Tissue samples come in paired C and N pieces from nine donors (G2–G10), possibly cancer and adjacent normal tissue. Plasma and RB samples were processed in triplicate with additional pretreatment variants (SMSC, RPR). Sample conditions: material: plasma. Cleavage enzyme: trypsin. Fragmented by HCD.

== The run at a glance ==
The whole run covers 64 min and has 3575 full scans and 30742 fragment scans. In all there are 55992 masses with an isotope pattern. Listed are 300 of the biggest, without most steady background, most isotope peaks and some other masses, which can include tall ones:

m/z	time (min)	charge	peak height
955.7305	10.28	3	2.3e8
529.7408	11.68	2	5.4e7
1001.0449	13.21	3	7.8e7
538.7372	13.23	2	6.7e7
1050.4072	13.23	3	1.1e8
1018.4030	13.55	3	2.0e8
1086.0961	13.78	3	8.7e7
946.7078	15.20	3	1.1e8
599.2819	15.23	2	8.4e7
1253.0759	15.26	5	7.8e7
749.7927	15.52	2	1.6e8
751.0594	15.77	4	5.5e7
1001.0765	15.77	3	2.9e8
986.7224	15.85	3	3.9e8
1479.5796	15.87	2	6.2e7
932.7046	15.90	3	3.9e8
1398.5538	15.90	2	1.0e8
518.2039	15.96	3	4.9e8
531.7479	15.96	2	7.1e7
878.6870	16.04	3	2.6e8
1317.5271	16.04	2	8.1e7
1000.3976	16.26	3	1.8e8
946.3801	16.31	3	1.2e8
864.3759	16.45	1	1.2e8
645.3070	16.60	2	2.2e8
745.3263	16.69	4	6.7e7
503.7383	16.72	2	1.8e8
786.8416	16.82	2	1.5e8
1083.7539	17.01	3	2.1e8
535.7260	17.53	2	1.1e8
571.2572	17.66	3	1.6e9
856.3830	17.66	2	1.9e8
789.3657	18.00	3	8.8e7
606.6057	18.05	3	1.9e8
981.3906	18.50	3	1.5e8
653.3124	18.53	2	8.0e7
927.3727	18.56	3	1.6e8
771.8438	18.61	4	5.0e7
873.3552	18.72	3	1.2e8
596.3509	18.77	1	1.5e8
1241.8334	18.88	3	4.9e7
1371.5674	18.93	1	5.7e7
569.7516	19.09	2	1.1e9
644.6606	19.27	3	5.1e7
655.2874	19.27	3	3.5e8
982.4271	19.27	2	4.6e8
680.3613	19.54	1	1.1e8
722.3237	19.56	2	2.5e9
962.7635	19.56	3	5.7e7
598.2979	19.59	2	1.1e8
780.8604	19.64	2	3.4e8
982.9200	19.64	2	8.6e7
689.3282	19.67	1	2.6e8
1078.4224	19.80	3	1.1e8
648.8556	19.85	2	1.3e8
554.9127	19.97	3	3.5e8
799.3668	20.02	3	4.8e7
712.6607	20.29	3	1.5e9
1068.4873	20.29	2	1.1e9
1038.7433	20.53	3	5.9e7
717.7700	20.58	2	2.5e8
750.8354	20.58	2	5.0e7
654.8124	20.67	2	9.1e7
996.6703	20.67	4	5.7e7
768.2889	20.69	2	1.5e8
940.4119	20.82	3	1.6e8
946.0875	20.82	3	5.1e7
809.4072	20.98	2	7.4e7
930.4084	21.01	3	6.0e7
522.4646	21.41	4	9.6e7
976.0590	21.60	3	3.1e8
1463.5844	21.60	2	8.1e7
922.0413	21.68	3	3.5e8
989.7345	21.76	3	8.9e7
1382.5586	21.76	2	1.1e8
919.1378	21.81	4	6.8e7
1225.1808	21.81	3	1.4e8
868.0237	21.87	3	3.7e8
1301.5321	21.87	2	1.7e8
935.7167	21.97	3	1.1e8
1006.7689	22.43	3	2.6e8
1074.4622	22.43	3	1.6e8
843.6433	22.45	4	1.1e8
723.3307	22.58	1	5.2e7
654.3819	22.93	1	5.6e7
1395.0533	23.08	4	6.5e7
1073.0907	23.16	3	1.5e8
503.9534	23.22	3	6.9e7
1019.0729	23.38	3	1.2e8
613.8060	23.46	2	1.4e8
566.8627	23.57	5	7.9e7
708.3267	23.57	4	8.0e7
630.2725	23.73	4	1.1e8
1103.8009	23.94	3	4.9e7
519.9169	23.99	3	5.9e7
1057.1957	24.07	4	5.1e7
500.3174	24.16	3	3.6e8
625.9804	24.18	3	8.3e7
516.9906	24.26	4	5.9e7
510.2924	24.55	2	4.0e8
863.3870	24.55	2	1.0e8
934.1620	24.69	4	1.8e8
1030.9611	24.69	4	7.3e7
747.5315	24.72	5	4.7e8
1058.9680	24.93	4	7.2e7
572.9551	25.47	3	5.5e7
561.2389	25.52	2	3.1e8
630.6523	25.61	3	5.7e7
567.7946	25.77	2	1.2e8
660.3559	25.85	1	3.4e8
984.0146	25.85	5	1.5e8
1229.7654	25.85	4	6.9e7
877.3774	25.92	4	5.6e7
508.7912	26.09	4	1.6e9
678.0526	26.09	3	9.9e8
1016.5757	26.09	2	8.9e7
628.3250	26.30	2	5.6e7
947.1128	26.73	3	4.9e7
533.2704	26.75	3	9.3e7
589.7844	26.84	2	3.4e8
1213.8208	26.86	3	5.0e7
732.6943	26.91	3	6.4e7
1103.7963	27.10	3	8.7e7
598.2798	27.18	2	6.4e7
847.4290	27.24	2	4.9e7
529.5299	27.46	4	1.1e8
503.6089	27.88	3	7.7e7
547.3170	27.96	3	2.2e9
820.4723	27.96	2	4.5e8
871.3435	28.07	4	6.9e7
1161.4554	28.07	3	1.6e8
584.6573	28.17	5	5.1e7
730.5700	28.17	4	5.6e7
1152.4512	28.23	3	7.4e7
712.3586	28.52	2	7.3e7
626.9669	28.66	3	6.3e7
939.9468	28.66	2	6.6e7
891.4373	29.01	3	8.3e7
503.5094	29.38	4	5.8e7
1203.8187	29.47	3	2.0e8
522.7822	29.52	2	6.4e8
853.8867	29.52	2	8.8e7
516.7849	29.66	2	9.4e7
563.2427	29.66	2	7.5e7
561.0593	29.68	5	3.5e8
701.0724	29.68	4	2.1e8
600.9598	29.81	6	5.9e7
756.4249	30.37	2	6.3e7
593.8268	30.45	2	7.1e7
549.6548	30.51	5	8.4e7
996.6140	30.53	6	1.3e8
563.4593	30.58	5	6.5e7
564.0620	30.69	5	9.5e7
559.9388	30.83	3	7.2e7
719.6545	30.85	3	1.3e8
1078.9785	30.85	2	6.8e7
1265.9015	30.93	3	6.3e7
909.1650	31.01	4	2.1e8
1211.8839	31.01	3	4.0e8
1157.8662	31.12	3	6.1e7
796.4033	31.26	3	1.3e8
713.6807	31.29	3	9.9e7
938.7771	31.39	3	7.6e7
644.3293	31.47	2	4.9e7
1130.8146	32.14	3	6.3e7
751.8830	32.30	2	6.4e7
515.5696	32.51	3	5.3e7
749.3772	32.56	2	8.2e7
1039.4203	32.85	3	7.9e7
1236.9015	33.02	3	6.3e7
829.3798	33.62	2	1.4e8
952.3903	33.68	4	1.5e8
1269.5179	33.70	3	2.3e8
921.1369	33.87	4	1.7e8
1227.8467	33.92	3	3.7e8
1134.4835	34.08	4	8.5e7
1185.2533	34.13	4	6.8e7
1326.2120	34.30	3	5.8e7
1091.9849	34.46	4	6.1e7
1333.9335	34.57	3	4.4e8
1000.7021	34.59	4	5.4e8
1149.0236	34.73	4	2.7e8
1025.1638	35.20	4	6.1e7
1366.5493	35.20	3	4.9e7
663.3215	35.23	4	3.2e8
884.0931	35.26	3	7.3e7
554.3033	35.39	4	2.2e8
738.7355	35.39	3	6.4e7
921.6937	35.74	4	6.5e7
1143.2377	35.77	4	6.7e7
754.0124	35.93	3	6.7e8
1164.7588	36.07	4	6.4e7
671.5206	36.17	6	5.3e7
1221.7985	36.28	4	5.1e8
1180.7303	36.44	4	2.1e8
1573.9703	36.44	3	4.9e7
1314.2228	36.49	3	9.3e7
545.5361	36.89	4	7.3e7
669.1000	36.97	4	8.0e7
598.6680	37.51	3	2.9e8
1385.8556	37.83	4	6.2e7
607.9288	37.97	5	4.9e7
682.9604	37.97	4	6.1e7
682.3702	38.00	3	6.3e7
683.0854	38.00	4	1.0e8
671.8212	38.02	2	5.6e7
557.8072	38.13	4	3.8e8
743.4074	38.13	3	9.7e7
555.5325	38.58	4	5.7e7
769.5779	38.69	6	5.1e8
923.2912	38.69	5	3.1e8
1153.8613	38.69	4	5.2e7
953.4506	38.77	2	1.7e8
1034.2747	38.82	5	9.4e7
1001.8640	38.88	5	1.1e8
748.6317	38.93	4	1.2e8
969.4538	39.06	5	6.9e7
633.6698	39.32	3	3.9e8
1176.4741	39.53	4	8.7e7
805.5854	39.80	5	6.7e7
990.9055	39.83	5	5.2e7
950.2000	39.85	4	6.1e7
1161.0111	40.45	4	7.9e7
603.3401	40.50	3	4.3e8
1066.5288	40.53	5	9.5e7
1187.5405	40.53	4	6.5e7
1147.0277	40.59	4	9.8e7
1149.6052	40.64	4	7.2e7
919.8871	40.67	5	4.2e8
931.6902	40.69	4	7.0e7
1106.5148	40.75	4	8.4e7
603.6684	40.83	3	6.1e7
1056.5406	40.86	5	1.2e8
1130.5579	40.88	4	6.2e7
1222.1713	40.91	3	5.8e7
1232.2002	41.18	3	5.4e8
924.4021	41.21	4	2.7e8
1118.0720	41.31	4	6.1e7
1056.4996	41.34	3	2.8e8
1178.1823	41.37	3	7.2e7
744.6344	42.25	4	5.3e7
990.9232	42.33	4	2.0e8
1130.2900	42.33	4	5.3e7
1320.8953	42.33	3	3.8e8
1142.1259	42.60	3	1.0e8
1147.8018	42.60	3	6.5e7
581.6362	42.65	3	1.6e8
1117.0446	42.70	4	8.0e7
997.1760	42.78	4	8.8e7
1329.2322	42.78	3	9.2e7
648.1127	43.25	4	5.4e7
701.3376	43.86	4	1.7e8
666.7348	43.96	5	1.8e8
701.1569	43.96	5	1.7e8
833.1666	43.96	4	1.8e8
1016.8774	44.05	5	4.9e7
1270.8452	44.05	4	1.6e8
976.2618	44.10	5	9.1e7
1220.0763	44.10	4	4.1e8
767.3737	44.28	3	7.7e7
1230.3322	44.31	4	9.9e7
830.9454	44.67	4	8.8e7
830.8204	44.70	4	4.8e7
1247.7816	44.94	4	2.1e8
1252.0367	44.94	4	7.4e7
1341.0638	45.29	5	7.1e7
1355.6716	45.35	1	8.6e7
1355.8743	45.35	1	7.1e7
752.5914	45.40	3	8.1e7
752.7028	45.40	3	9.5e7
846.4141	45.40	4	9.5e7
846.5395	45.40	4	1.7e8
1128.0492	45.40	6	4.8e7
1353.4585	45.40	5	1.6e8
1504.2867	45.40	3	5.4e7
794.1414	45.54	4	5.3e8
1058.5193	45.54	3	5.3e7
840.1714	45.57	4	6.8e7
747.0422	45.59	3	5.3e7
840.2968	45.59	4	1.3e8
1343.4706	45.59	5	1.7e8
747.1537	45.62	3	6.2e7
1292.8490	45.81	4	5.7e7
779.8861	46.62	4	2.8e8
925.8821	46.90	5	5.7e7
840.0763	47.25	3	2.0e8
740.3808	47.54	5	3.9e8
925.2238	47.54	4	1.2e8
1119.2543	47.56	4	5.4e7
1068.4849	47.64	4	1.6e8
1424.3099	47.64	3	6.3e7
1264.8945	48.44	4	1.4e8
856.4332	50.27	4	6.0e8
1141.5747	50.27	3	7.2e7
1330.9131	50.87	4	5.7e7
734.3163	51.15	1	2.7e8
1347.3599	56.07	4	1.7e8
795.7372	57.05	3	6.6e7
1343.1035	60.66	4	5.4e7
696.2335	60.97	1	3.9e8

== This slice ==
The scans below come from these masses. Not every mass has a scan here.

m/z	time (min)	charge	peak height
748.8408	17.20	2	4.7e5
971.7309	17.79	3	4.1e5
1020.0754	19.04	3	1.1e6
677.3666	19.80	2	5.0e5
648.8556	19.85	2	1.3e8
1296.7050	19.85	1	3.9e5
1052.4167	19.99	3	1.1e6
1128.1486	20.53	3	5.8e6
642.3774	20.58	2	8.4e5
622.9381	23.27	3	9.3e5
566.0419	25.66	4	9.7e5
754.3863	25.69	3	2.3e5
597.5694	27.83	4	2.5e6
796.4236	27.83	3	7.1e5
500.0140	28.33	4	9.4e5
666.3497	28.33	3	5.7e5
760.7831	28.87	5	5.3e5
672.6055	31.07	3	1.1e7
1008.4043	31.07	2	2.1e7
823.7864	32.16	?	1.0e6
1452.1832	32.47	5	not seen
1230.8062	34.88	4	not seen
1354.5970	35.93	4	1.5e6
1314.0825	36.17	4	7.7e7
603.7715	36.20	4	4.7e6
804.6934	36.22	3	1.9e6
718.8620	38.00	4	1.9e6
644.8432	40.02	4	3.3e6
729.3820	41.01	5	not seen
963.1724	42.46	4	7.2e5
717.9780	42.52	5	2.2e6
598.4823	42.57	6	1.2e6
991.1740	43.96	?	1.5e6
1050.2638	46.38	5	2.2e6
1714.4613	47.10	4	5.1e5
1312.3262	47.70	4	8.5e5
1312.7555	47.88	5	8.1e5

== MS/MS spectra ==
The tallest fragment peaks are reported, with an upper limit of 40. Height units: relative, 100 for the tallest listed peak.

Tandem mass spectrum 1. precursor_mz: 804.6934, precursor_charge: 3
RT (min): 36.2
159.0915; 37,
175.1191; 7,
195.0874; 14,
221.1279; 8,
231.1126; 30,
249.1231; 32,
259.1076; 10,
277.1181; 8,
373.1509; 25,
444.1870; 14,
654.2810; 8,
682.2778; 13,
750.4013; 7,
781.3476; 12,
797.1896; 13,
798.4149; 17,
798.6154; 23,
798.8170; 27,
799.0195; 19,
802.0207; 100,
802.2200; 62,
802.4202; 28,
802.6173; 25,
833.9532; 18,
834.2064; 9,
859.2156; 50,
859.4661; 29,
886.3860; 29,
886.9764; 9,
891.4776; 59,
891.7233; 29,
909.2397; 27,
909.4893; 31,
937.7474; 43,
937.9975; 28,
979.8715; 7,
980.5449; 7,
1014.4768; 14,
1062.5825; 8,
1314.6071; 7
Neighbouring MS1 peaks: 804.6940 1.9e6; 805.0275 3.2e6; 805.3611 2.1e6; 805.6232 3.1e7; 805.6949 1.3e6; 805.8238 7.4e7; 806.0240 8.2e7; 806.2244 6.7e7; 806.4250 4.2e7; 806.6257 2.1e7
Peak annotations: y1 +R 175.12; y7 886.39; y8 +K 1014.48; y10 +NW 1314.61; b2 +HG 195.09; b7 682.28; b8 +V 781.35; a7 654.28; parent-NH3 3+ 799.02; imm W 159.09
Potential peptides: {"HGTDDGVVWMNWKGSWYSMR": "high"}

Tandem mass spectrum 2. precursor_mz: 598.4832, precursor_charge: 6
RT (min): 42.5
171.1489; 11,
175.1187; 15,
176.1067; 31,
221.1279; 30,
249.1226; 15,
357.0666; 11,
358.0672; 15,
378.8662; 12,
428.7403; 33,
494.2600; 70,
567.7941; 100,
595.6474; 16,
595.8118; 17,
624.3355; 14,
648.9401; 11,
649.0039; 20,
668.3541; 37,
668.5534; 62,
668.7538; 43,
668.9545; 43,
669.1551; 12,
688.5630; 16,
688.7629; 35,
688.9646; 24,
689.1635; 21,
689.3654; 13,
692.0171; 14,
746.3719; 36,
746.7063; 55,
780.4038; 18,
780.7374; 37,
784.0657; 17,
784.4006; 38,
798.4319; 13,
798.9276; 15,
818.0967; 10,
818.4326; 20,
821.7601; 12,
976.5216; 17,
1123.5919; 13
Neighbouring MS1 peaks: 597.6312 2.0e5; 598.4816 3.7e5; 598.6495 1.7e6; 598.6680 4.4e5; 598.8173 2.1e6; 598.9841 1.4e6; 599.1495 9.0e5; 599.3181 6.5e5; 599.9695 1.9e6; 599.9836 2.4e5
Peak annotations: y1 +R 175.12; y8 2+ 428.74; y9 2+ +M 494.26; y10 2+ +F 567.79; y10 3+ 378.87; y11 2+ +L 624.34; y17 3+ 649.00; y18 3+ +E 692.02; y19 3+ +Y 746.37; y20 3+ +I 784.07; y21 3+ +L 821.76; b2 +FT 249.12; b8 976.52; b9 +F 1123.59; b19 3+ 780.40; b20 3+ +L 818.10; a2 221.13; parent-NH3 6+ 595.65; parent-NH3 6+ M+1 595.81; y19 3+ M+1 746.71; b19 3+ M+1 780.74; y20 3+ M+1 784.40; b20 3+ M+1 818.43
Potential peptides: {"FTVDRPFLFLIYEHRTSCLLFMGRVANPSR": "high"}

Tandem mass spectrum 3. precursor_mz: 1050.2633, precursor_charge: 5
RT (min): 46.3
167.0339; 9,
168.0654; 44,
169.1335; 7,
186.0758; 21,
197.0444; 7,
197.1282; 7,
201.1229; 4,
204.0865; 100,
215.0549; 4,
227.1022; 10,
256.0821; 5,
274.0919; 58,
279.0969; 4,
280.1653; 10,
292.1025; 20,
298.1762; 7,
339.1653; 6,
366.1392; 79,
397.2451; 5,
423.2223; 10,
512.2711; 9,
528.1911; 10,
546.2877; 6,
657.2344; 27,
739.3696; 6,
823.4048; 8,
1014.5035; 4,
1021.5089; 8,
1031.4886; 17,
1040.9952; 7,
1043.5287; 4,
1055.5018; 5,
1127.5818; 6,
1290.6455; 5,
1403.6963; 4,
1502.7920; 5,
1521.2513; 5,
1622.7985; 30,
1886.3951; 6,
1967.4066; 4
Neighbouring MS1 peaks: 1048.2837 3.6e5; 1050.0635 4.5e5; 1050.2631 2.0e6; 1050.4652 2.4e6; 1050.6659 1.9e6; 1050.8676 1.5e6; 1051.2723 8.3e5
Peak annotations: no assignments
Potential peptides: no peptide assigned

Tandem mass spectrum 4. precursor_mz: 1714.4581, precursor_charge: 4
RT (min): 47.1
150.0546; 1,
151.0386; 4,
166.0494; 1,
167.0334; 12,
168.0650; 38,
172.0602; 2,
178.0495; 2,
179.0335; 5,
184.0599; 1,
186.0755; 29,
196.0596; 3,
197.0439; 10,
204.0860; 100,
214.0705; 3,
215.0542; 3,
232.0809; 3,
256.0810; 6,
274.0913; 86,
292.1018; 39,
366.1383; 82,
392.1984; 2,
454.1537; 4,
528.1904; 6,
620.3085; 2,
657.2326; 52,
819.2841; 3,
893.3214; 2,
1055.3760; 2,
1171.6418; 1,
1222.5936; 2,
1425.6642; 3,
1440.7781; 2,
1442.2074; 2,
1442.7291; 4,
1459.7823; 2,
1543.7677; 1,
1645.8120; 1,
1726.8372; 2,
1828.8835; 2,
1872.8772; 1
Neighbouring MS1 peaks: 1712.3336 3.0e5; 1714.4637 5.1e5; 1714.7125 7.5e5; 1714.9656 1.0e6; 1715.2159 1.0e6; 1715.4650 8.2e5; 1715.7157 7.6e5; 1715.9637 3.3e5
Peak annotations: no assignments
Potential peptides: unknown

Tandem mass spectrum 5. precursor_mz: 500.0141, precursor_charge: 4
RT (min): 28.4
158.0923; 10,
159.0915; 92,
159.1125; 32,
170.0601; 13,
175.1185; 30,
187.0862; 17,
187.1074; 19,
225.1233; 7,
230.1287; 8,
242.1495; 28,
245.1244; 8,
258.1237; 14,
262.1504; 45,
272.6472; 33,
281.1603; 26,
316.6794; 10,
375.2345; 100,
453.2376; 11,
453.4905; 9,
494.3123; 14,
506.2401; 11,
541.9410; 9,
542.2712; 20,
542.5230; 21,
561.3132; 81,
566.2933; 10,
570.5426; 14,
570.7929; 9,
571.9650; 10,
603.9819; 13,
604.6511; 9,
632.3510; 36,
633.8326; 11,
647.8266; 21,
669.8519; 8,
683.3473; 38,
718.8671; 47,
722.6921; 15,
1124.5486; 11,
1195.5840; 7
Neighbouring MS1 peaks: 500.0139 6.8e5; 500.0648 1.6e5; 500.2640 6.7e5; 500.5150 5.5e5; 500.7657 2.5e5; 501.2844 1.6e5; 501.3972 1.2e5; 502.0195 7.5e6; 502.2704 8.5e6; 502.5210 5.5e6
Peak annotations: y1 +R 175.12; y2 +S 262.15; y3 +L 375.23; y4 +W 561.31; y4 2+ 281.16; y5 +A 632.35; y5 2+ 316.68; b2 +IQ 242.15; b10 2+ 566.29; b11 2+ +Y 647.83; b12 2+ +A 683.35; b13 2+ +A 718.87; y1-NH3 158.09; y2-NH3 245.12; y4-NH3 2+ 272.65; b2-NH3 225.12; internal AW-CO 230.13; internal AW 258.12; imm W 159.09
Potential peptides: {"IQQFRKADGSYAAWLSR": "very high"}

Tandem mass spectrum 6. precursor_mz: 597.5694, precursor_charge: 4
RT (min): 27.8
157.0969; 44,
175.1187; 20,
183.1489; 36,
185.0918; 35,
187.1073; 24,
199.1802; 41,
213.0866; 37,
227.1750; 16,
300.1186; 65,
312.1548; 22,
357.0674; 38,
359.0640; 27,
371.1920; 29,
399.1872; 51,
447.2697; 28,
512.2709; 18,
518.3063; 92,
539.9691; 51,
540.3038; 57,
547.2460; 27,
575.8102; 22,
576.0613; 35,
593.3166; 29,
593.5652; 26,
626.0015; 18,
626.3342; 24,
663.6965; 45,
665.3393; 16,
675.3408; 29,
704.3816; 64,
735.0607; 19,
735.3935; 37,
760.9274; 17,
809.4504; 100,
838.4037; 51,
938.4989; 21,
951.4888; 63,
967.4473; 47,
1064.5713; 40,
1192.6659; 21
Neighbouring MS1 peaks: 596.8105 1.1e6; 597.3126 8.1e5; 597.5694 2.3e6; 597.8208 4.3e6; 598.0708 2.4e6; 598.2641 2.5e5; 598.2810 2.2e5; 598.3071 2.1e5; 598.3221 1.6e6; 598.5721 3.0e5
Peak annotations: y1 +R 175.12; y4 +ENE 547.25; y5 +K 675.34; y6 +Y 838.40; y7 +I 951.49; y8 +I 1064.57; y9 +K 1192.67; y11 2+ +SQ 704.38; y12 2+ +I 760.93; y13 2+ +P 809.45; y13 3+ 539.97; y16 2+ +NGS 938.50; y16 3+ 626.00; y17 3+ +I 663.70; y19 3+ +DV 735.06; y20 4+ +P 575.81; b2 +SP 185.09; b3 +D 300.12; b4 +V 399.19; b5 +I 512.27; a2 157.10; a4 371.19; parent-NH3 4+ 593.32; internal II-CO 199.18; internal PD 213.09; internal II 227.18; internal PDV 312.15; y13 3+ M+1 540.30; y20 4+ M+1 576.06; parent-NH3 4+ M+1 593.57; y16 3+ M+1 626.33; y19 3+ M+1 735.39
Potential peptides: {"SPDVINGSPISQKIIYKENER": "very high"}

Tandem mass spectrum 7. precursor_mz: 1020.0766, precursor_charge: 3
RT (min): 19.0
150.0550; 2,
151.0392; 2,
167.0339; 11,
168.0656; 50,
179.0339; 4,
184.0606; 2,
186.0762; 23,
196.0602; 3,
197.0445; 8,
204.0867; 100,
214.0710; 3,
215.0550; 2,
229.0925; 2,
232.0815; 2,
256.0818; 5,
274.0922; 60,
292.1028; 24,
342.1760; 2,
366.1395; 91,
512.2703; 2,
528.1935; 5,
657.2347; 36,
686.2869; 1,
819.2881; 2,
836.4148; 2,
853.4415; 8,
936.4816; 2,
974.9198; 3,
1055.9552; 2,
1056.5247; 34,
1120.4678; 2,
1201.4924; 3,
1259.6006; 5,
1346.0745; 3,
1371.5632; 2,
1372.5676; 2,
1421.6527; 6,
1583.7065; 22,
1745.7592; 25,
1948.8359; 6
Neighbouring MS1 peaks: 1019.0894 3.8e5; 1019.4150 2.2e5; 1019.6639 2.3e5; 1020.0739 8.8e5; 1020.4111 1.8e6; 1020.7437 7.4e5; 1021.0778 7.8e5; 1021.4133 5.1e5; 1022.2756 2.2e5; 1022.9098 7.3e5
Peak annotations: y4 512.27; b2 +NN 229.09; b3 +L 342.18; HexNAc-2H2O oxonium 168.07; HexNAc-H2O oxonium 186.08; HexNAc oxonium 204.09; NeuAc-H2O oxonium 274.09; NeuAc oxonium 292.10; HexHexNAc oxonium 366.14; Hex2HexNAc oxonium 528.19; HexHexNAcNeuAc oxonium 657.23; Y0 853.44; Y1 1056.52; Y2 1259.60; Y3 1421.65; Y4 1583.71; Y5 1745.76
Potential peptides: {"NNLTTYK plus an N-glycan near 2205 Da; its composition is open": "high"}

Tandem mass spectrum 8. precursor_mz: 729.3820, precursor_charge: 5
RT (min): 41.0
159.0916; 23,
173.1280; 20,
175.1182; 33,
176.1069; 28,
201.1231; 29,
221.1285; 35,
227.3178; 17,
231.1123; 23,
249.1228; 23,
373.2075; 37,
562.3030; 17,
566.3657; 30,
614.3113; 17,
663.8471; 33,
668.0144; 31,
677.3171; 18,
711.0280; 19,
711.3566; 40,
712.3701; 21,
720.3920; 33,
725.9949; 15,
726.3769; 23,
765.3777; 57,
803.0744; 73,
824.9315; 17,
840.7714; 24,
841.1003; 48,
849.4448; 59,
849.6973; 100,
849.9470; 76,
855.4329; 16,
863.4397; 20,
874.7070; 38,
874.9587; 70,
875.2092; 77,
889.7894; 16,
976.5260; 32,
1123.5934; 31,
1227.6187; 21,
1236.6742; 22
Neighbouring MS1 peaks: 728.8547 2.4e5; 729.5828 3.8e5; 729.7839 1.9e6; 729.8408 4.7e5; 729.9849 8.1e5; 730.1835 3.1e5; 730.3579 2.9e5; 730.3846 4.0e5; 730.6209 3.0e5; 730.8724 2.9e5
Against scan 2, the neutral mass is about 57.02 Da heavier. Shared peaks include that scan's b2, b8, b9 and y1. Moved by the same mass, divided by the ion's charge: scan 2's y17 3+ to 668.01, y18 3+ to 711.03, y19 3+ to 765.38, y20 3+ to 803.07, y21 3+ to 840.77.
Peak annotations: y1 +R 175.12; y17 3+ 668.01; y18 3+ +E 711.03; y19 3+ +Y 765.38; y20 3+ +I 803.07; y21 3+ +L 840.77; y22 3+ +F 889.79; b2 +FT 249.12; b7 863.44; b8 +L 976.53; b9 +F 1123.59; b9 2+ 562.30; b10 +L 1236.67; b2-H2O 231.11; a2 221.13; y18 3+ M+1 711.36; y21 3+ M+1 841.10
Potential peptides: {"FTVDRPFLFLIYEHRTSC[Carbamidomethyl]LLFMGRVANPSR": "high"}

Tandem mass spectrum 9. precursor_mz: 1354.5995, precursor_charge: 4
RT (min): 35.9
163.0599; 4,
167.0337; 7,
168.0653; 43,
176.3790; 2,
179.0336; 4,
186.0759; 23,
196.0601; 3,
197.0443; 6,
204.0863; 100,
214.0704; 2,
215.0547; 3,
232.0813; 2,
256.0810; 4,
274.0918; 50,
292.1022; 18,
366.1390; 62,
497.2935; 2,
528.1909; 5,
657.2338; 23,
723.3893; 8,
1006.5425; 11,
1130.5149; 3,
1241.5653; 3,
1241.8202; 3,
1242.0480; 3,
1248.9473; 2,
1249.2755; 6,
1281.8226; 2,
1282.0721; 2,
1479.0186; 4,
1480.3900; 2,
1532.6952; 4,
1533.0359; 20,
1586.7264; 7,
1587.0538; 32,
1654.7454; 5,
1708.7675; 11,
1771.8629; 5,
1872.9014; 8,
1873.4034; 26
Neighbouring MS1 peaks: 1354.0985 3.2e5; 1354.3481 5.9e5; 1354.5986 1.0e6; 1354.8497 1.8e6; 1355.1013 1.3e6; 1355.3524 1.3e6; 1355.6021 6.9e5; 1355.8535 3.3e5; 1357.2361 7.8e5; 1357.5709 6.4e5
Peak annotations: no assignments
Potential peptides: no peptide assigned

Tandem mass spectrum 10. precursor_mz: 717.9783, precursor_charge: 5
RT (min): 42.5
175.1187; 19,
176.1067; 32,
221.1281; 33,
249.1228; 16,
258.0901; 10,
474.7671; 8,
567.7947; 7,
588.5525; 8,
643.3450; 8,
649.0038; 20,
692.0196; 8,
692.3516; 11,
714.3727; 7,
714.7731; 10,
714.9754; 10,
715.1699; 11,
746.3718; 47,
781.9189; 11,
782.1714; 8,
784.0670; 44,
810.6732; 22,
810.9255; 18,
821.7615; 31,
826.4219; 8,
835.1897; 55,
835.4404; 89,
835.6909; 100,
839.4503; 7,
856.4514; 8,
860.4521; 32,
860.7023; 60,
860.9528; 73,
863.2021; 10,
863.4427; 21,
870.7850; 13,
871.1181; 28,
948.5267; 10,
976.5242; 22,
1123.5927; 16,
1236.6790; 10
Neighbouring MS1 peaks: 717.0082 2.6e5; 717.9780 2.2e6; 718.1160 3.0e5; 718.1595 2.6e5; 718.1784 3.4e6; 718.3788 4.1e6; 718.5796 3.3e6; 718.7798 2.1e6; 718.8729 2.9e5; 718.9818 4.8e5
The same neutral mass as scan 2, at another charge and at about the same time. The peaks in common include scan 2's b9, y1, y10 2+, y17 3+, y18 3+, y19 3+, y20 3+ and y21 3+.
Peak annotations: y1 +R 175.12; y6 643.35; y10 2+ 567.79; y15 2+ 826.42; y17 3+ +HR 649.00; y18 3+ +E 692.02; y19 3+ +Y 746.37; y20 3+ +I 784.07; y21 3+ +L 821.76; y22 3+ +F 870.79; b2 +FT 249.12; b7 863.44; b8 +L 976.52; b9 +F 1123.59; b10 +L 1236.68; y8-NH3 839.45; a2 221.13; a7 835.44; a8 948.53; parent-H2O 5+ 714.37; y18 3+ M+1 692.35; y22 3+ M+1 871.12
Potential peptides: {"FTVDRPFLFLIYEHRTSCLLFMGRVANPSR": "high"}

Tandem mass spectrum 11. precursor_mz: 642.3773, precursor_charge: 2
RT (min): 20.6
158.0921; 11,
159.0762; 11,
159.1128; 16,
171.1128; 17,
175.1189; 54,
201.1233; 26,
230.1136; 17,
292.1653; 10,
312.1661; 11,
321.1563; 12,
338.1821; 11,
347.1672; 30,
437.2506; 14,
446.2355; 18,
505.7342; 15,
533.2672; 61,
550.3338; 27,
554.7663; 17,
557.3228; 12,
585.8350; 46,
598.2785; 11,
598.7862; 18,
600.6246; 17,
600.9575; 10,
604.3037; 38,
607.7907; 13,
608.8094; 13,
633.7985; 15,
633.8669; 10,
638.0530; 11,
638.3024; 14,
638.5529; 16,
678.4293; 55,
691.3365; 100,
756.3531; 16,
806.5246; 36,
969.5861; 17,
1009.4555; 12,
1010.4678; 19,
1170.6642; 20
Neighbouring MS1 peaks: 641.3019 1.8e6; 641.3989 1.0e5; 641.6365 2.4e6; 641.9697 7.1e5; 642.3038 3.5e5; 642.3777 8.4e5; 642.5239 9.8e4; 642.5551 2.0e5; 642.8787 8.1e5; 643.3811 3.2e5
Peak annotations: y1 +R 175.12; y2 +Y 338.18; y3 +V 437.25; y4 +L 550.33; y5 +K 678.43; y6 +K 806.52; y7 +Y 969.59; y9 2+ +GS 557.32; y10 +G 1170.66; y10 2+ 585.84; b2 +IG 171.11; y1-NH3 158.09; y2-NH3 321.16; parent-NH3 2+ 633.87
Potential peptides: {"IGGSYKKLVYR": "very high"}

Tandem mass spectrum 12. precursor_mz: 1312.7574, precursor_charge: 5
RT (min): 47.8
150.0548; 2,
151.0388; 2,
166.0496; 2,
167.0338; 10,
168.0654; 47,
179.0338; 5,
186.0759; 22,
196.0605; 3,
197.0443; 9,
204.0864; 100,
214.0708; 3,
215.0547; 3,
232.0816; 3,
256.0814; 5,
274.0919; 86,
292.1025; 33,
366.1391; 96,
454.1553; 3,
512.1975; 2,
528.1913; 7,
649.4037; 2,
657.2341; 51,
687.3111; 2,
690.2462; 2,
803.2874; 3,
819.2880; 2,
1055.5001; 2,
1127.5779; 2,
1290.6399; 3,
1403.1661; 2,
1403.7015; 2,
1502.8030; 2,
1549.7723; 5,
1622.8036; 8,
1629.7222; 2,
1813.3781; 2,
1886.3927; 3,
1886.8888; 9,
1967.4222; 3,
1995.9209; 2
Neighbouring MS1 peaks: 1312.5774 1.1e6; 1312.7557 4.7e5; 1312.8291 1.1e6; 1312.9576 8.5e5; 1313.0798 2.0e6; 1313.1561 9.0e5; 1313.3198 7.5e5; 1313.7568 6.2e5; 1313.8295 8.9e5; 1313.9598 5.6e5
Peak annotations: no assignments
Potential peptides: none found

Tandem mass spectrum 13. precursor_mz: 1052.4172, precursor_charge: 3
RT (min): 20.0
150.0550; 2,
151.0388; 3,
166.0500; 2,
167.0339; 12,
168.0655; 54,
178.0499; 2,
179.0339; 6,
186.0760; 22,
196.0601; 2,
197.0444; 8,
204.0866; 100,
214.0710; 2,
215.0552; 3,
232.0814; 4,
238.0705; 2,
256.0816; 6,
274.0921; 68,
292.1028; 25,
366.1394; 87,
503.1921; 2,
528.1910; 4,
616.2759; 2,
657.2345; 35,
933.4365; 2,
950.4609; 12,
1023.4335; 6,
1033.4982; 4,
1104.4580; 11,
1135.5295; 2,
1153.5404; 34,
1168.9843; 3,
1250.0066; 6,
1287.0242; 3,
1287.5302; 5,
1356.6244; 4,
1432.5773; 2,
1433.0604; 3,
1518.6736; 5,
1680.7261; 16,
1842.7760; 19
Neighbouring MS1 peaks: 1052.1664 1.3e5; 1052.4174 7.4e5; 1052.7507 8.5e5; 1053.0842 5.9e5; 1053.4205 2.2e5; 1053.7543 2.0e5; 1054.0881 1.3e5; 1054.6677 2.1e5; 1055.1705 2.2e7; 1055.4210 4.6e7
Peak annotations: b4 503.19; b5 +L 616.28; HexNAc-2H2O oxonium 168.07; HexNAc-H2O oxonium 186.08; HexNAc oxonium 204.09; NeuAc-H2O oxonium 274.09; NeuAc oxonium 292.10; HexHexNAc oxonium 366.14; Hex2HexNAc oxonium 528.19; HexHexNAcNeuAc oxonium 657.23; Y0 950.46; Y1 1153.54; Y2 1356.62; Y3 1518.67; Y4 1680.73; Y5 1842.78
Potential peptides: {"LC[Carbamidomethyl]DN[Glycan:HexNAc4Hex5NeuAc2]LSTK": "high"}

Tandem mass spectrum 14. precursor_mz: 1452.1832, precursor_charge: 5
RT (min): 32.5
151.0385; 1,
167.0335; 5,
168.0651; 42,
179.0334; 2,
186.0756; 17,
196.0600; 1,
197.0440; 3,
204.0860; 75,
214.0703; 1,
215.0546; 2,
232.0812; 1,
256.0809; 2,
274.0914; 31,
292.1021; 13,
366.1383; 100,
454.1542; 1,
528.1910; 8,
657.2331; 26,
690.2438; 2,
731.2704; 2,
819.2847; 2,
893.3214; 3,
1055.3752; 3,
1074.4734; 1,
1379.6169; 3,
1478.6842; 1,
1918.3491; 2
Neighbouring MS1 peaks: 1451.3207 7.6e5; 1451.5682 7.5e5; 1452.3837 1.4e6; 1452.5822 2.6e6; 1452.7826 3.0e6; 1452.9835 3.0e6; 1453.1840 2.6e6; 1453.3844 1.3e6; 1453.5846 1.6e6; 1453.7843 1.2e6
Peak annotations: no assignments
Potential peptides: no reliable match

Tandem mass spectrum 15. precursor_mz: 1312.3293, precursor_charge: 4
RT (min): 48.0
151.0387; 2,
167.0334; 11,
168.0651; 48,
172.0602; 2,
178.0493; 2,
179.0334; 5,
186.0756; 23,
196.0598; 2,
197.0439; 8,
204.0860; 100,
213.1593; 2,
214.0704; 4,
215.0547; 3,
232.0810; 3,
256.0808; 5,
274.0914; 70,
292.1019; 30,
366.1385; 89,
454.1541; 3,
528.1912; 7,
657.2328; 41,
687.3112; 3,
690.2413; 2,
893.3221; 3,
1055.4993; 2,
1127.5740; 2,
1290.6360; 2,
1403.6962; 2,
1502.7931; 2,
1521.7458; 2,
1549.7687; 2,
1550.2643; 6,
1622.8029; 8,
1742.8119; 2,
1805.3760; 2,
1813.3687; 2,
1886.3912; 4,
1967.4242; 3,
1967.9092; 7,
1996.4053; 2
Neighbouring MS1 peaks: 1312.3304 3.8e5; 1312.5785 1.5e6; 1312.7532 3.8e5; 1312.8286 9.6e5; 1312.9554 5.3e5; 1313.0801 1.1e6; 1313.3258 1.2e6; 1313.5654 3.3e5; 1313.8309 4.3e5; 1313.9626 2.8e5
Peak annotations: no assignments
Potential peptides: no reliable match

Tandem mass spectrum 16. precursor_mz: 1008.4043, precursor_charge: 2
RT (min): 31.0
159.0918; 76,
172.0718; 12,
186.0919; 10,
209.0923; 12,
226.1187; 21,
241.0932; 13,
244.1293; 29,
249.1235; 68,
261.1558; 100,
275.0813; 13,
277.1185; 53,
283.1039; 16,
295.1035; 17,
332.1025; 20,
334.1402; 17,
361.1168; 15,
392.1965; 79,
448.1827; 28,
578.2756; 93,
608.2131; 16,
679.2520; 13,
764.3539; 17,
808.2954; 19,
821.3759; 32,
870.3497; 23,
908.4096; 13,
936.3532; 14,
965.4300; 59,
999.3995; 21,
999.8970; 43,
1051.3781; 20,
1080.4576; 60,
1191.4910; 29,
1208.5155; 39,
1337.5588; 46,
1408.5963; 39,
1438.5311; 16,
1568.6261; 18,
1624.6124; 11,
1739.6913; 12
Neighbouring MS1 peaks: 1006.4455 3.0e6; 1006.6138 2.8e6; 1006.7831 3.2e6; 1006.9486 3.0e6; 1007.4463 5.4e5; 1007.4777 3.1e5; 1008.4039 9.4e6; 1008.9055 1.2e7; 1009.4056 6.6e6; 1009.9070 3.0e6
Peak annotations: y2 +NK 261.16; y3 +M 392.20; y4 +W 578.28; y5 +W 764.35; y6 +G 821.38; y7 +S 908.41; y8 +G 965.43; y9 +D 1080.46; y10 +Q 1208.52; y11 +E 1337.56; y12 +A 1408.60; y13 +C[Carbamidomethyl] 1568.63; y15 +GN 1739.69; y15 2+ 870.35; b2 +FE 277.12; b3 +G 334.14; b4 +N 448.18; b5 +C[Carbamidomethyl] 608.21; b6 +A 679.25; b7 +E 808.30; b8 +Q 936.35; b9 +D 1051.38; b13 1438.53; b14 +W 1624.61; y2-NH3 244.13; y10-NH3 1191.49; a2 249.12; parent-H2O 2+ 999.40; parent-NH3 2+ 999.90; internal GN 172.07; internal NC[Carbamidomethyl] 275.08; internal GNC[Carbamidomethyl] 332.10; internal C[Carbamidomethyl]AE 361.12; imm W 159.09
Potential peptides: {"FEGNC[Carbamidomethyl]AEQDGSGWWMNK": "very high"}

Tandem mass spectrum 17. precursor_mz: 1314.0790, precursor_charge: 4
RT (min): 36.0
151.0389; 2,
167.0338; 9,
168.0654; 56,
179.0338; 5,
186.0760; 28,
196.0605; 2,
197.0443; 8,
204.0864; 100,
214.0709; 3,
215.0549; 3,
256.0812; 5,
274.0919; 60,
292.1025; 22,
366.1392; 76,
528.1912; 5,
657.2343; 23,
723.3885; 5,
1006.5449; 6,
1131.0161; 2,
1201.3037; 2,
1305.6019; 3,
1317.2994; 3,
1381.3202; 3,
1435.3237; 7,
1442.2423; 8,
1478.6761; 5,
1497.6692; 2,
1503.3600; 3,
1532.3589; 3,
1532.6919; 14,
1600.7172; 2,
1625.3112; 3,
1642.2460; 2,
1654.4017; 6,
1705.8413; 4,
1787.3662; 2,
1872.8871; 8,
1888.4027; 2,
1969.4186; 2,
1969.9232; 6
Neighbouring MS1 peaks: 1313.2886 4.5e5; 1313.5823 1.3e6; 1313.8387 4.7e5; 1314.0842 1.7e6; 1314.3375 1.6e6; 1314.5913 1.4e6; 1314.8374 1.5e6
Peak annotations: no assignments
Potential peptides: not identified

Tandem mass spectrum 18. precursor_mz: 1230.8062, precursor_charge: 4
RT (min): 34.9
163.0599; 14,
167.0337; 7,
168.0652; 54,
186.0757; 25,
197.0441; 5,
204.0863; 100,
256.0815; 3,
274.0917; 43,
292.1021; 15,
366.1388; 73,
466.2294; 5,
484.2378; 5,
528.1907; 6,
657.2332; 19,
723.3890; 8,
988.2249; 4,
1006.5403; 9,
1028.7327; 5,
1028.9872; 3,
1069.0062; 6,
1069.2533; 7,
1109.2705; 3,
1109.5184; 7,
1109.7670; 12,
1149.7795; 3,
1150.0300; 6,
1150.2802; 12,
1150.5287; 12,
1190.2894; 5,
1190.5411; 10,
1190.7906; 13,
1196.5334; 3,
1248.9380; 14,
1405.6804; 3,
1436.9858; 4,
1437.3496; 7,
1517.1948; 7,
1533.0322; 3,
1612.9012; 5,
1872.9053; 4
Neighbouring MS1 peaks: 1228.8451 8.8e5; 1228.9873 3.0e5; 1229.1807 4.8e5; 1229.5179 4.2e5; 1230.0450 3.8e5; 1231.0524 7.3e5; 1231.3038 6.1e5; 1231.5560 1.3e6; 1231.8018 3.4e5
Peak annotations: no assignments
Potential peptides: unassigned

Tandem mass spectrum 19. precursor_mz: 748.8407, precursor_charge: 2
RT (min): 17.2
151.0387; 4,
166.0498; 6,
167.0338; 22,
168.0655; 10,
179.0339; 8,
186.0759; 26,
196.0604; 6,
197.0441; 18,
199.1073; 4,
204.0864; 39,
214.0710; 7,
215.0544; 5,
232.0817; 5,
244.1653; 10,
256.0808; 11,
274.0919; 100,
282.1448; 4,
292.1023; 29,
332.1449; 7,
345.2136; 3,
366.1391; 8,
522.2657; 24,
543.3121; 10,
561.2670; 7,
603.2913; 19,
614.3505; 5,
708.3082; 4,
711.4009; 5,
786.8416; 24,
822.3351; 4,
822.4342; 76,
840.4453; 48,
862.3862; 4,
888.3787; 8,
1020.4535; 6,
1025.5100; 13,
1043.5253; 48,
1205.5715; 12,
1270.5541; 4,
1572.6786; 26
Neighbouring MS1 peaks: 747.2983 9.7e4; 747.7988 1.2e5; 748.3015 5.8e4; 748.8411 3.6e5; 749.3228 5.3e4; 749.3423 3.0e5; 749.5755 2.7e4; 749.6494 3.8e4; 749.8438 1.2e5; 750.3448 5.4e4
Peak annotations: y2 +PK 244.17; y3 +T 345.21; y5 +PT 543.31; y6 +A 614.35; y7 +P 711.40; a2 199.11; HexNAc-2H2O oxonium 168.07; HexNAc-H2O oxonium 186.08; HexNAc oxonium 204.09; NeuAc-H2O oxonium 274.09; NeuAc oxonium 292.10; HexHexNAc oxonium 366.14; Y1 2+ 522.27; Y0 840.45; Y1 1043.53
Potential peptides: {"EPAPTTPK with O-linked sugar of composition HexNAc1Hex1NeuAc1 (+656.228 Da); the site is not settled": "high"}

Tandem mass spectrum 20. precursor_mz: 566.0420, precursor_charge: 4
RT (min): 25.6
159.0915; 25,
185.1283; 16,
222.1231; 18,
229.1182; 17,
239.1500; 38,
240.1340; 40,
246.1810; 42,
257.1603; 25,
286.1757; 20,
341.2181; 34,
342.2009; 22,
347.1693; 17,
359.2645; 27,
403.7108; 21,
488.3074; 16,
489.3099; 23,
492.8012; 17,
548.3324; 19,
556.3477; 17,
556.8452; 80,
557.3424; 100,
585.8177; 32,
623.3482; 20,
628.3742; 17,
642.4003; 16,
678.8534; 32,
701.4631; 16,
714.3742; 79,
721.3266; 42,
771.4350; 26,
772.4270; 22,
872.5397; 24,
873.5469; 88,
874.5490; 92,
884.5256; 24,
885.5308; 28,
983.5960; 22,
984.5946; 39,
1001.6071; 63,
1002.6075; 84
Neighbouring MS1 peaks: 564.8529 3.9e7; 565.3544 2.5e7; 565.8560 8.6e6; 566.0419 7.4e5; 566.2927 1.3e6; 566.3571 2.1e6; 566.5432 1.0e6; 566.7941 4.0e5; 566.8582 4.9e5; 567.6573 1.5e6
Peak annotations: y3 +PPK 341.22; y6 +PGQ 623.35; y10 2+ 585.82; y11 2+ +W 678.85; y12 2+ +A 714.37; b6 721.33; imm W 159.09
Potential peptides: {"SNNKNYLAWYQQKPGQPPK": "high"}

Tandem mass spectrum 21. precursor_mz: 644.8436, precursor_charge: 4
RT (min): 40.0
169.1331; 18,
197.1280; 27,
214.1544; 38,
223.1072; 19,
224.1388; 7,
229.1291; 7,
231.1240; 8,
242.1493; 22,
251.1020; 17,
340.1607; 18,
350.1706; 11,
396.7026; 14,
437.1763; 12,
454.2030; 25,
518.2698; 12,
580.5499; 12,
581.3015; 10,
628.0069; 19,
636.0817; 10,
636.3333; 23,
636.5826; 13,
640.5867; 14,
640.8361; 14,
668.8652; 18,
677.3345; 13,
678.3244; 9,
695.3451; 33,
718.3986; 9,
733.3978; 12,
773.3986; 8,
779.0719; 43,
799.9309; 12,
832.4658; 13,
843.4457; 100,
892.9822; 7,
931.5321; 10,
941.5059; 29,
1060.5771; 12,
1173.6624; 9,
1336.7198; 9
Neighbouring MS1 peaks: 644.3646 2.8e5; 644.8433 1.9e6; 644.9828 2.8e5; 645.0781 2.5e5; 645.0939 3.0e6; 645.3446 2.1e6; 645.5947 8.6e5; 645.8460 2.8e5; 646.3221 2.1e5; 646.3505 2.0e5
Peak annotations: y4 518.27; y6 +SK 733.40; y7 +V 832.47; y8 +V 931.53; y9 +E 1060.58; y10 +L 1173.66; y11 +Y 1336.72; y11 2+ 668.87; y12 2+ +V 718.40; y13 2+ +Y 799.93; y14 2+ +S 843.45; y15 2+ +V 892.98; y16 2+ +P 941.51; y16 3+ 628.01; y21 3+ 779.07; b2 +QL 242.15; b6 581.30; b7 +N 695.35; b2-H2O 224.14; b7-H2O 677.33; b7-NH3 678.32; a2 214.15; parent-NH3 4+ 640.59; internal PV-CO 169.13; internal PV 197.13; internal SY-CO 223.11; internal SY 251.10; internal QNP 340.16; internal VSY 350.17; internal PGGQN 454.20; parent-NH3 4+ M+1 640.84
Potential peptides: {"QLPGGQNPVSYVYLEVVSKHFSK": "very high"}

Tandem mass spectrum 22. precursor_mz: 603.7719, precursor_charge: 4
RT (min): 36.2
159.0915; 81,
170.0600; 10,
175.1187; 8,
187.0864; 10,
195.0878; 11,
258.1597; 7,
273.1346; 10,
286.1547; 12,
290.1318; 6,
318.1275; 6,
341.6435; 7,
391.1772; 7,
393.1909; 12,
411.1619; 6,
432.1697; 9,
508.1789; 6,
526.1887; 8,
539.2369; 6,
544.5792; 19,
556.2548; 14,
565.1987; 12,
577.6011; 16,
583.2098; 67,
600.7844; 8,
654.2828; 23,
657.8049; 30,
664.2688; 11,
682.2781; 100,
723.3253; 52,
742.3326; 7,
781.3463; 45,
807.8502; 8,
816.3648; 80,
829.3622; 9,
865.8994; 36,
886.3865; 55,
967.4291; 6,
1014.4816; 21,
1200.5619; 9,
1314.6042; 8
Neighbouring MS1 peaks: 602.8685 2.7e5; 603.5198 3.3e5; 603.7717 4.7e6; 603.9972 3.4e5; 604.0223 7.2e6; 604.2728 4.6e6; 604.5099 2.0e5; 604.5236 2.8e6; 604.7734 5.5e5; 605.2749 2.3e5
The same neutral mass as scan 1, in a different charge state and at about the same time. Shared peaks include that scan's b2, b7, b8, y1, y7, y8 and y10.
Peak annotations: y1 +R 175.12; y3 +SM 393.19; y4 +Y 556.25; y5 +W 742.33; y6 +S 829.36; y7 +G 886.39; y8 +K 1014.48; y9 +W 1200.56; y9 2+ 600.78; y10 +N 1314.60; y10 2+ 657.80; y11 2+ +M 723.33; y12 2+ +W 816.36; y12 3+ 544.58; y13 2+ +V 865.90; y13 3+ 577.60; b2 +HG 195.09; b4 +TD 411.16; b5 +D 526.19; b6 +G 583.21; b7 +V 682.28; b7 2+ 341.64; b8 +V 781.35; b8 2+ 391.18; b9 +W 967.43; y12-NH3 2+ 807.85; b5-H2O 508.18; b6-H2O 565.20; b7-H2O 664.27; a7 654.28; internal VW-CO 258.16; internal VW 286.15; internal WM-CO 290.13; internal WM 318.13; internal WMN 432.17; imm W 159.09
Potential peptides: {"HGTDDGVVWMNWKGSWYSMR": "very high"}

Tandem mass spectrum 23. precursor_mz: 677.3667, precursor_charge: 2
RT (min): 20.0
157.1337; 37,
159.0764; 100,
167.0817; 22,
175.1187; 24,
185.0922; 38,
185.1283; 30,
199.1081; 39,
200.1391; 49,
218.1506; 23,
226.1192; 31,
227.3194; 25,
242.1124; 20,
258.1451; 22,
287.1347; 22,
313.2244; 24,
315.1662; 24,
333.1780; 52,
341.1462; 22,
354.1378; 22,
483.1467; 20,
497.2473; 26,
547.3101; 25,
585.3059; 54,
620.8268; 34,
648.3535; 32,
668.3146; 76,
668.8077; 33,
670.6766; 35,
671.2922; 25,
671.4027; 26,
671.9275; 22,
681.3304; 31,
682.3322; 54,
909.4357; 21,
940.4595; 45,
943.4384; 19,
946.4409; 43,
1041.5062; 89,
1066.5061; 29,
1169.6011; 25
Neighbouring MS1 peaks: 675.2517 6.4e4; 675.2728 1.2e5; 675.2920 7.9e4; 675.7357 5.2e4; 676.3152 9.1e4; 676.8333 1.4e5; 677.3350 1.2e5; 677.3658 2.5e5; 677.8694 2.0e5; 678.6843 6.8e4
Peak annotations: y2 +E[Carbamidomethyl]K 333.18; y4 +TL 547.31; y5 +T 648.35; y7 +YE 940.46; y8 +T 1041.51; y9 +K 1169.60; y9 2+ 585.31; y10 2+ +A 620.83; b2 +LA 185.13; b3 +K 313.22; y2-H2O 315.17; a2 157.13
Potential peptides: {"LAKTYETTLE[Carbamidomethyl]K": "moderate", "LAKTYETTLEK[Carbamidomethyl]": "very low"}
The peaks do not settle the modification site.

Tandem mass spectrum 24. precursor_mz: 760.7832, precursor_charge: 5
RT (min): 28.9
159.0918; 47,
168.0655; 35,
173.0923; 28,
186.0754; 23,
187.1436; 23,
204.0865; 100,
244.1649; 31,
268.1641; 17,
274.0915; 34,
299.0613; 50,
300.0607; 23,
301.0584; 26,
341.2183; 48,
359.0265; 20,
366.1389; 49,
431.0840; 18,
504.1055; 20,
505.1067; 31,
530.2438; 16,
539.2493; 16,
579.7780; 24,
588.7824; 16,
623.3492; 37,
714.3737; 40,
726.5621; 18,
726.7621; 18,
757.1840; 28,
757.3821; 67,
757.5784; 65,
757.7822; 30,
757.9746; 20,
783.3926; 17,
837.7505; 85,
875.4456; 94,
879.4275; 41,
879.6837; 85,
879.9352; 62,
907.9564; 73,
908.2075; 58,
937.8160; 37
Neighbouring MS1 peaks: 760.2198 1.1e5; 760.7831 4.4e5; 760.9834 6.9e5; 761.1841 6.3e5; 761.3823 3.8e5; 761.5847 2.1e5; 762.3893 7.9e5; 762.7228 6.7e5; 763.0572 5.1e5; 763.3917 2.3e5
Against scan 20, this peptide measures about 1538.74 Da heavier. Recurring here: that scan's y3, y6 and y12 2+.
Peak annotations: y2 +PK 244.16; y3 +P 341.22; y6 +PGQ 623.35; y12 2+ 714.37; y20 3+ 783.39; y21 3+ +Y 837.75; y22 3+ +L 875.45; b2 +AT 173.09; b10 2+ 539.25; b11 2+ +V 588.78; b3-H2O 268.16; b10-H2O 2+ 530.24; b11-H2O 2+ 579.78; parent-H2O 5+ 757.18; parent-NH3 5+ 757.38; imm W 159.09; parent-NH3 5+ M+1 757.58; parent-NH3 5+ M+2 757.78
Potential peptides: {"ATINC[Carbamidomethyl]KSSQSVLYSSNNKNYLAWYQQKPGQPPK": "high"}

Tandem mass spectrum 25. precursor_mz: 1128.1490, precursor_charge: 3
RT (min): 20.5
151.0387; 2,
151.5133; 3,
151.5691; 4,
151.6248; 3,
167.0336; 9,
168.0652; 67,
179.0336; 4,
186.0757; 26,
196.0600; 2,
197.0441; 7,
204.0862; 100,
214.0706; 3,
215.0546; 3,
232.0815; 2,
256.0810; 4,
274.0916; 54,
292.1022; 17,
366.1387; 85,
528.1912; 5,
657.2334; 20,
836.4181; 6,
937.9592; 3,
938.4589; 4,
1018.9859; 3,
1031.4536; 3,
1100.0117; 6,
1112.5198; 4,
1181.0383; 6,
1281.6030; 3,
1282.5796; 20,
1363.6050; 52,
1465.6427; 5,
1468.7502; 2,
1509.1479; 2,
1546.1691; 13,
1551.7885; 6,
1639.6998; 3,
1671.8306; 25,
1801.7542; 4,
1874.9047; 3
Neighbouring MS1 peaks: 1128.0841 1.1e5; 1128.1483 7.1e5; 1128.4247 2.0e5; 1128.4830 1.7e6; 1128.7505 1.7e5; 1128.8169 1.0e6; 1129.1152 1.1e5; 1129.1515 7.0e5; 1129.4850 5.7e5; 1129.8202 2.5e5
Peak annotations: no assignments
Potential peptides: no peptide assigned

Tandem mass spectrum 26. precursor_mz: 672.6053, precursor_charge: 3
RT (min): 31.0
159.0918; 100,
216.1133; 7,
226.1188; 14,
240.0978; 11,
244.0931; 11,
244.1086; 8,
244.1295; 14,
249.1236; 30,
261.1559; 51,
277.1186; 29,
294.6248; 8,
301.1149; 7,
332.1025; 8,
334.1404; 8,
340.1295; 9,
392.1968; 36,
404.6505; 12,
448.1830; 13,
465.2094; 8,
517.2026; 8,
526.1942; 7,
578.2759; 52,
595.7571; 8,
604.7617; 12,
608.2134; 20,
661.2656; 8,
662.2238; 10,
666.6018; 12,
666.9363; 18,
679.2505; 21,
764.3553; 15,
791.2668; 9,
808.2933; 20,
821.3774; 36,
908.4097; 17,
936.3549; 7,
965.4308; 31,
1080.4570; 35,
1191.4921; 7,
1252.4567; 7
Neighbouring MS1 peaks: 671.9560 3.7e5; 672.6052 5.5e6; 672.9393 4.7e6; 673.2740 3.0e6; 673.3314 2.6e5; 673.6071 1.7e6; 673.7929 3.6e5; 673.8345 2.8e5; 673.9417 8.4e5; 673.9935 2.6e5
Same neutral mass as scan 16, at another charge and at about the same time. Recurring here: scan 16's y2, y3, y4, y5, y6, y7, y8 and y9.
Peak annotations: y2 +NK 261.16; y3 +M 392.20; y4 +W 578.28; y5 +W 764.36; y6 +G 821.38; y7 +S 908.41; y8 +G 965.43; y9 +D 1080.46; y10 2+ +Q 604.76; b2 +FE 277.12; b3 +G 334.14; b4 +N 448.18; b5 +C[Carbamidomethyl] 608.21; b6 +A 679.25; b7 +E 808.29; b8 +Q 936.35; b12 1252.46; y2-NH3 244.13; y10-NH3 1191.49; y10-H2O 2+ 595.76; b6-NH3 662.22; b7-NH3 791.27; a2 249.12; parent-H2O 3+ 666.60; parent-NH3 3+ 666.94; internal GW-CO 216.11; internal QD 244.09; internal GW 244.11; internal EGN 301.11; internal GNC[Carbamidomethyl] 332.10; imm W 159.09
Potential peptides: {"FEGNC[Carbamidomethyl]AEQDGSGWWMNK": "very high"}

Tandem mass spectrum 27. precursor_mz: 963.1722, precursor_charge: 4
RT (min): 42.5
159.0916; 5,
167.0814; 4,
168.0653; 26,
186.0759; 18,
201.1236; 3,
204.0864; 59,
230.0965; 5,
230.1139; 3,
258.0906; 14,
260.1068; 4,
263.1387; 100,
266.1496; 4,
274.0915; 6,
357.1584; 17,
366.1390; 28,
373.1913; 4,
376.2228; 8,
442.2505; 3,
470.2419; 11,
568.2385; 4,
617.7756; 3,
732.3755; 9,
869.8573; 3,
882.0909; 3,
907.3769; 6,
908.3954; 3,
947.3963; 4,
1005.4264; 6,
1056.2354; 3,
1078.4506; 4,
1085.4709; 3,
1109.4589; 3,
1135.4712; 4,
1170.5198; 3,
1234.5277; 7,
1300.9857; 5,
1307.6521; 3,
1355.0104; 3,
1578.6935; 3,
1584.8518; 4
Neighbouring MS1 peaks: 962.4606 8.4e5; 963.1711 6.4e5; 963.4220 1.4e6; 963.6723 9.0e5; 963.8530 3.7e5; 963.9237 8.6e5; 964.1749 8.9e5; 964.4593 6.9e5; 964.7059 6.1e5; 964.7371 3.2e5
Peak annotations: y2 +PF 263.14; y3 +L 376.22; y6 +PC[Carbamidomethyl]V 732.38; b2 +QM 260.11; b3 +L 373.19; b7 907.38; b9 +GN 1078.45; b10 +G 1135.47; b11 +V 1234.53; internal PC[Carbamidomethyl]V 357.16; internal PC[Carbamidomethyl]VL 470.24
Potential peptides: {"QMLC[Carbamidomethyl]TC[Carbamidomethyl]LGNGVSC[Carbamidomethyl]QETAVTQTYGGNSNGEPC[Carbamidomethyl]VLPF": "high"}

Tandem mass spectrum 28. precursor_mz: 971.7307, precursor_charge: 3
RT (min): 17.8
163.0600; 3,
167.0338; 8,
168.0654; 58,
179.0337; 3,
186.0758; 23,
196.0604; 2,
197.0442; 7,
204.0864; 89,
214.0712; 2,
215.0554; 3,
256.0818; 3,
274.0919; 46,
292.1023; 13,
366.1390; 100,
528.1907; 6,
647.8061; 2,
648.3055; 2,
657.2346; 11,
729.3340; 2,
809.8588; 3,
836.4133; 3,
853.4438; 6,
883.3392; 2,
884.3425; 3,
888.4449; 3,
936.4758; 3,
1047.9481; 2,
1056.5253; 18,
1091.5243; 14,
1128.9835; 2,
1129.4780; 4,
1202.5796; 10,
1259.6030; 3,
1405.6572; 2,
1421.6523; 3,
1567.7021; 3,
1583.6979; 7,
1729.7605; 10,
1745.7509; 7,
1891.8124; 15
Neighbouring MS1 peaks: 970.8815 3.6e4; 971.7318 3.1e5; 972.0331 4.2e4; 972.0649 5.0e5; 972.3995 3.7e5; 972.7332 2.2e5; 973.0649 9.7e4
Peak annotations: no assignments
Potential peptides: no peptide assigned

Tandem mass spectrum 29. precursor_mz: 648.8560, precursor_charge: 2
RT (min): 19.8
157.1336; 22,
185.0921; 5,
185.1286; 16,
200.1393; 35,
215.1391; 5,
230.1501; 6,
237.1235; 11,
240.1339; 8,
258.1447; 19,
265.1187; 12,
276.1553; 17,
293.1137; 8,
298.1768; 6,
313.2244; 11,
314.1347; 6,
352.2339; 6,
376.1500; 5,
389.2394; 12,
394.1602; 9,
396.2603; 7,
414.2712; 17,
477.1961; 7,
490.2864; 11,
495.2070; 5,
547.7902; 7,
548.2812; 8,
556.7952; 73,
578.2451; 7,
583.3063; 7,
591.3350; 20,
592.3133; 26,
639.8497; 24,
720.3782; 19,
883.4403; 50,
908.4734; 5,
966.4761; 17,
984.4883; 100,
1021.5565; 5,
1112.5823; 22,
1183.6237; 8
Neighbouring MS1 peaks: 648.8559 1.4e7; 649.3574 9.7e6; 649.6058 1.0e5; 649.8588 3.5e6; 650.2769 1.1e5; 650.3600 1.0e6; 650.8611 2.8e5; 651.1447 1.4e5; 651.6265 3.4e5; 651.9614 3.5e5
Peak annotations: y2 +EK 276.16; y3 +L 389.24; y4 +T 490.29; y5 +T 591.34; y6 +E 720.38; y7 +Y 883.44; y8 +T 984.49; y9 +K 1112.58; y9 2+ 556.80; y10 +A 1183.62; y10 2+ 592.31; b2 +LA 185.13; b3 +K 313.22; b4 +T 414.27; b8 908.47; b9 +L 1021.56; y2-H2O 258.14; y8-H2O 966.48; y9-H2O 2+ 547.79; y9-NH3 2+ 548.28; y10-H2O 2+ 583.31; b4-H2O 396.26; a2 157.13; parent-H2O 2+ 639.85; internal AK 200.14; internal TL 215.14; internal KT 230.15; internal TY-CO 237.12; internal TY 265.12; internal YE 293.11; internal TYE-H2O 376.15; internal TYE 394.16; internal TYET 495.21
Potential peptides: {"LAKTYETTLEK": "very high"}

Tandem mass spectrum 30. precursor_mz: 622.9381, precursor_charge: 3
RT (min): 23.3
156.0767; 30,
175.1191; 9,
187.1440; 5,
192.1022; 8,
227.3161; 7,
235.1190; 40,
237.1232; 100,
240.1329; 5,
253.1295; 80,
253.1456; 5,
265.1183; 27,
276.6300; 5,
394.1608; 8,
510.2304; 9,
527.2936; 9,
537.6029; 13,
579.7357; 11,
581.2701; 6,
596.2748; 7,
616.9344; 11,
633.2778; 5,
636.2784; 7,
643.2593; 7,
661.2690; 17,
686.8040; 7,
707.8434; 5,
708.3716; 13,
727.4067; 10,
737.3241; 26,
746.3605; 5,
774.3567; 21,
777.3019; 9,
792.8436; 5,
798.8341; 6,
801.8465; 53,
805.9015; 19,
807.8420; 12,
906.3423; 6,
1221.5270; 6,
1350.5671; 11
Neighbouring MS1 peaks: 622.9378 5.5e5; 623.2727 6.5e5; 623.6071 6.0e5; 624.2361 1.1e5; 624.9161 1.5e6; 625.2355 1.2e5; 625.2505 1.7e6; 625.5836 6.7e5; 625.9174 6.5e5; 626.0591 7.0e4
Peak annotations: y1 +H 156.08; y2 +P 253.13; y5 +AAD 510.23; y6 +A 581.27; y10 2+ 579.74; y11 2+ +L 636.28; y12 2+ +T 686.80; y13 2+ +T 737.32; y14 2+ +E 801.85; b2 +TY 265.12; b3 +E 394.16; b14 2+ 807.84; y2-H2O 235.12; y14-H2O 2+ 792.84; b14-H2O 2+ 798.83; a2 237.12; parent-H2O 3+ 616.93
Potential peptides: {"TYETTLEKC[Carbamidomethyl]C[Carbamidomethyl]AAADPH": "very high"}

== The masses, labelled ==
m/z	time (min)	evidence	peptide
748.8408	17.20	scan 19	EPAPTTPK and O-linked sugar of composition HexNAc1Hex1NeuAc1 (+656.228 Da), position not fixed by the fragments
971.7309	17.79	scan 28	not assigned
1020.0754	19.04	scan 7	NNLTTYK plus an N-glycan near 2205 Da; its composition is open
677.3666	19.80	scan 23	LAKTYETTLE[Carbamidomethyl]K (uncertain)
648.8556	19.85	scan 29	LAKTYETTLEK
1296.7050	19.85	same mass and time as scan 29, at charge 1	LAKTYETTLEK
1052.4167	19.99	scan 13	LC[Carbamidomethyl]DN[Glycan:HexNAc4Hex5NeuAc2]LSTK
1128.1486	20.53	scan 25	not assigned
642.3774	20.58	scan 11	IGGSYKKLVYR
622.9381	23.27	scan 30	TYETTLEKC[Carbamidomethyl]C[Carbamidomethyl]AAADPH
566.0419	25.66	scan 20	SNNKNYLAWYQQKPGQPPK
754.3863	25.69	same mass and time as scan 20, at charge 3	SNNKNYLAWYQQKPGQPPK
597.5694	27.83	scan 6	SPDVINGSPISQKIIYKENER
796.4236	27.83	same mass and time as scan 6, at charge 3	SPDVINGSPISQKIIYKENER
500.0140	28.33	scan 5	IQQFRKADGSYAAWLSR
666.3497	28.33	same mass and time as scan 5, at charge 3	IQQFRKADGSYAAWLSR
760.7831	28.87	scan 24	ATINC[Carbamidomethyl]KSSQSVLYSSNNKNYLAWYQQKPGQPPK
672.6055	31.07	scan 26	FEGNC[Carbamidomethyl]AEQDGSGWWMNK
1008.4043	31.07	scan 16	FEGNC[Carbamidomethyl]AEQDGSGWWMNK
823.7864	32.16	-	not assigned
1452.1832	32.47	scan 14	not assigned
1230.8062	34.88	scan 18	not assigned
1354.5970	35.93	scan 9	not assigned
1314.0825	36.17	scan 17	not assigned
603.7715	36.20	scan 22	HGTDDGVVWMNWKGSWYSMR
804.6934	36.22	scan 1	HGTDDGVVWMNWKGSWYSMR
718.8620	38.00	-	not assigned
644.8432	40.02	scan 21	QLPGGQNPVSYVYLEVVSKHFSK
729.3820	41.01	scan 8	FTVDRPFLFLIYEHRTSC[Carbamidomethyl]LLFMGRVANPSR
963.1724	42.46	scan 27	QMLC[Carbamidomethyl]TC[Carbamidomethyl]LGNGVSC[Carbamidomethyl]QETAVTQTYGGNSNGEPC[Carbamidomethyl]VLPF
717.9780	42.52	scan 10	FTVDRPFLFLIYEHRTSCLLFMGRVANPSR
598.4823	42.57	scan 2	FTVDRPFLFLIYEHRTSCLLFMGRVANPSR
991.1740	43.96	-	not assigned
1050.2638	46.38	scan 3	not assigned
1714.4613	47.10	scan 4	not assigned
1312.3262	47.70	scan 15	not assigned
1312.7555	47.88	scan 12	not assigned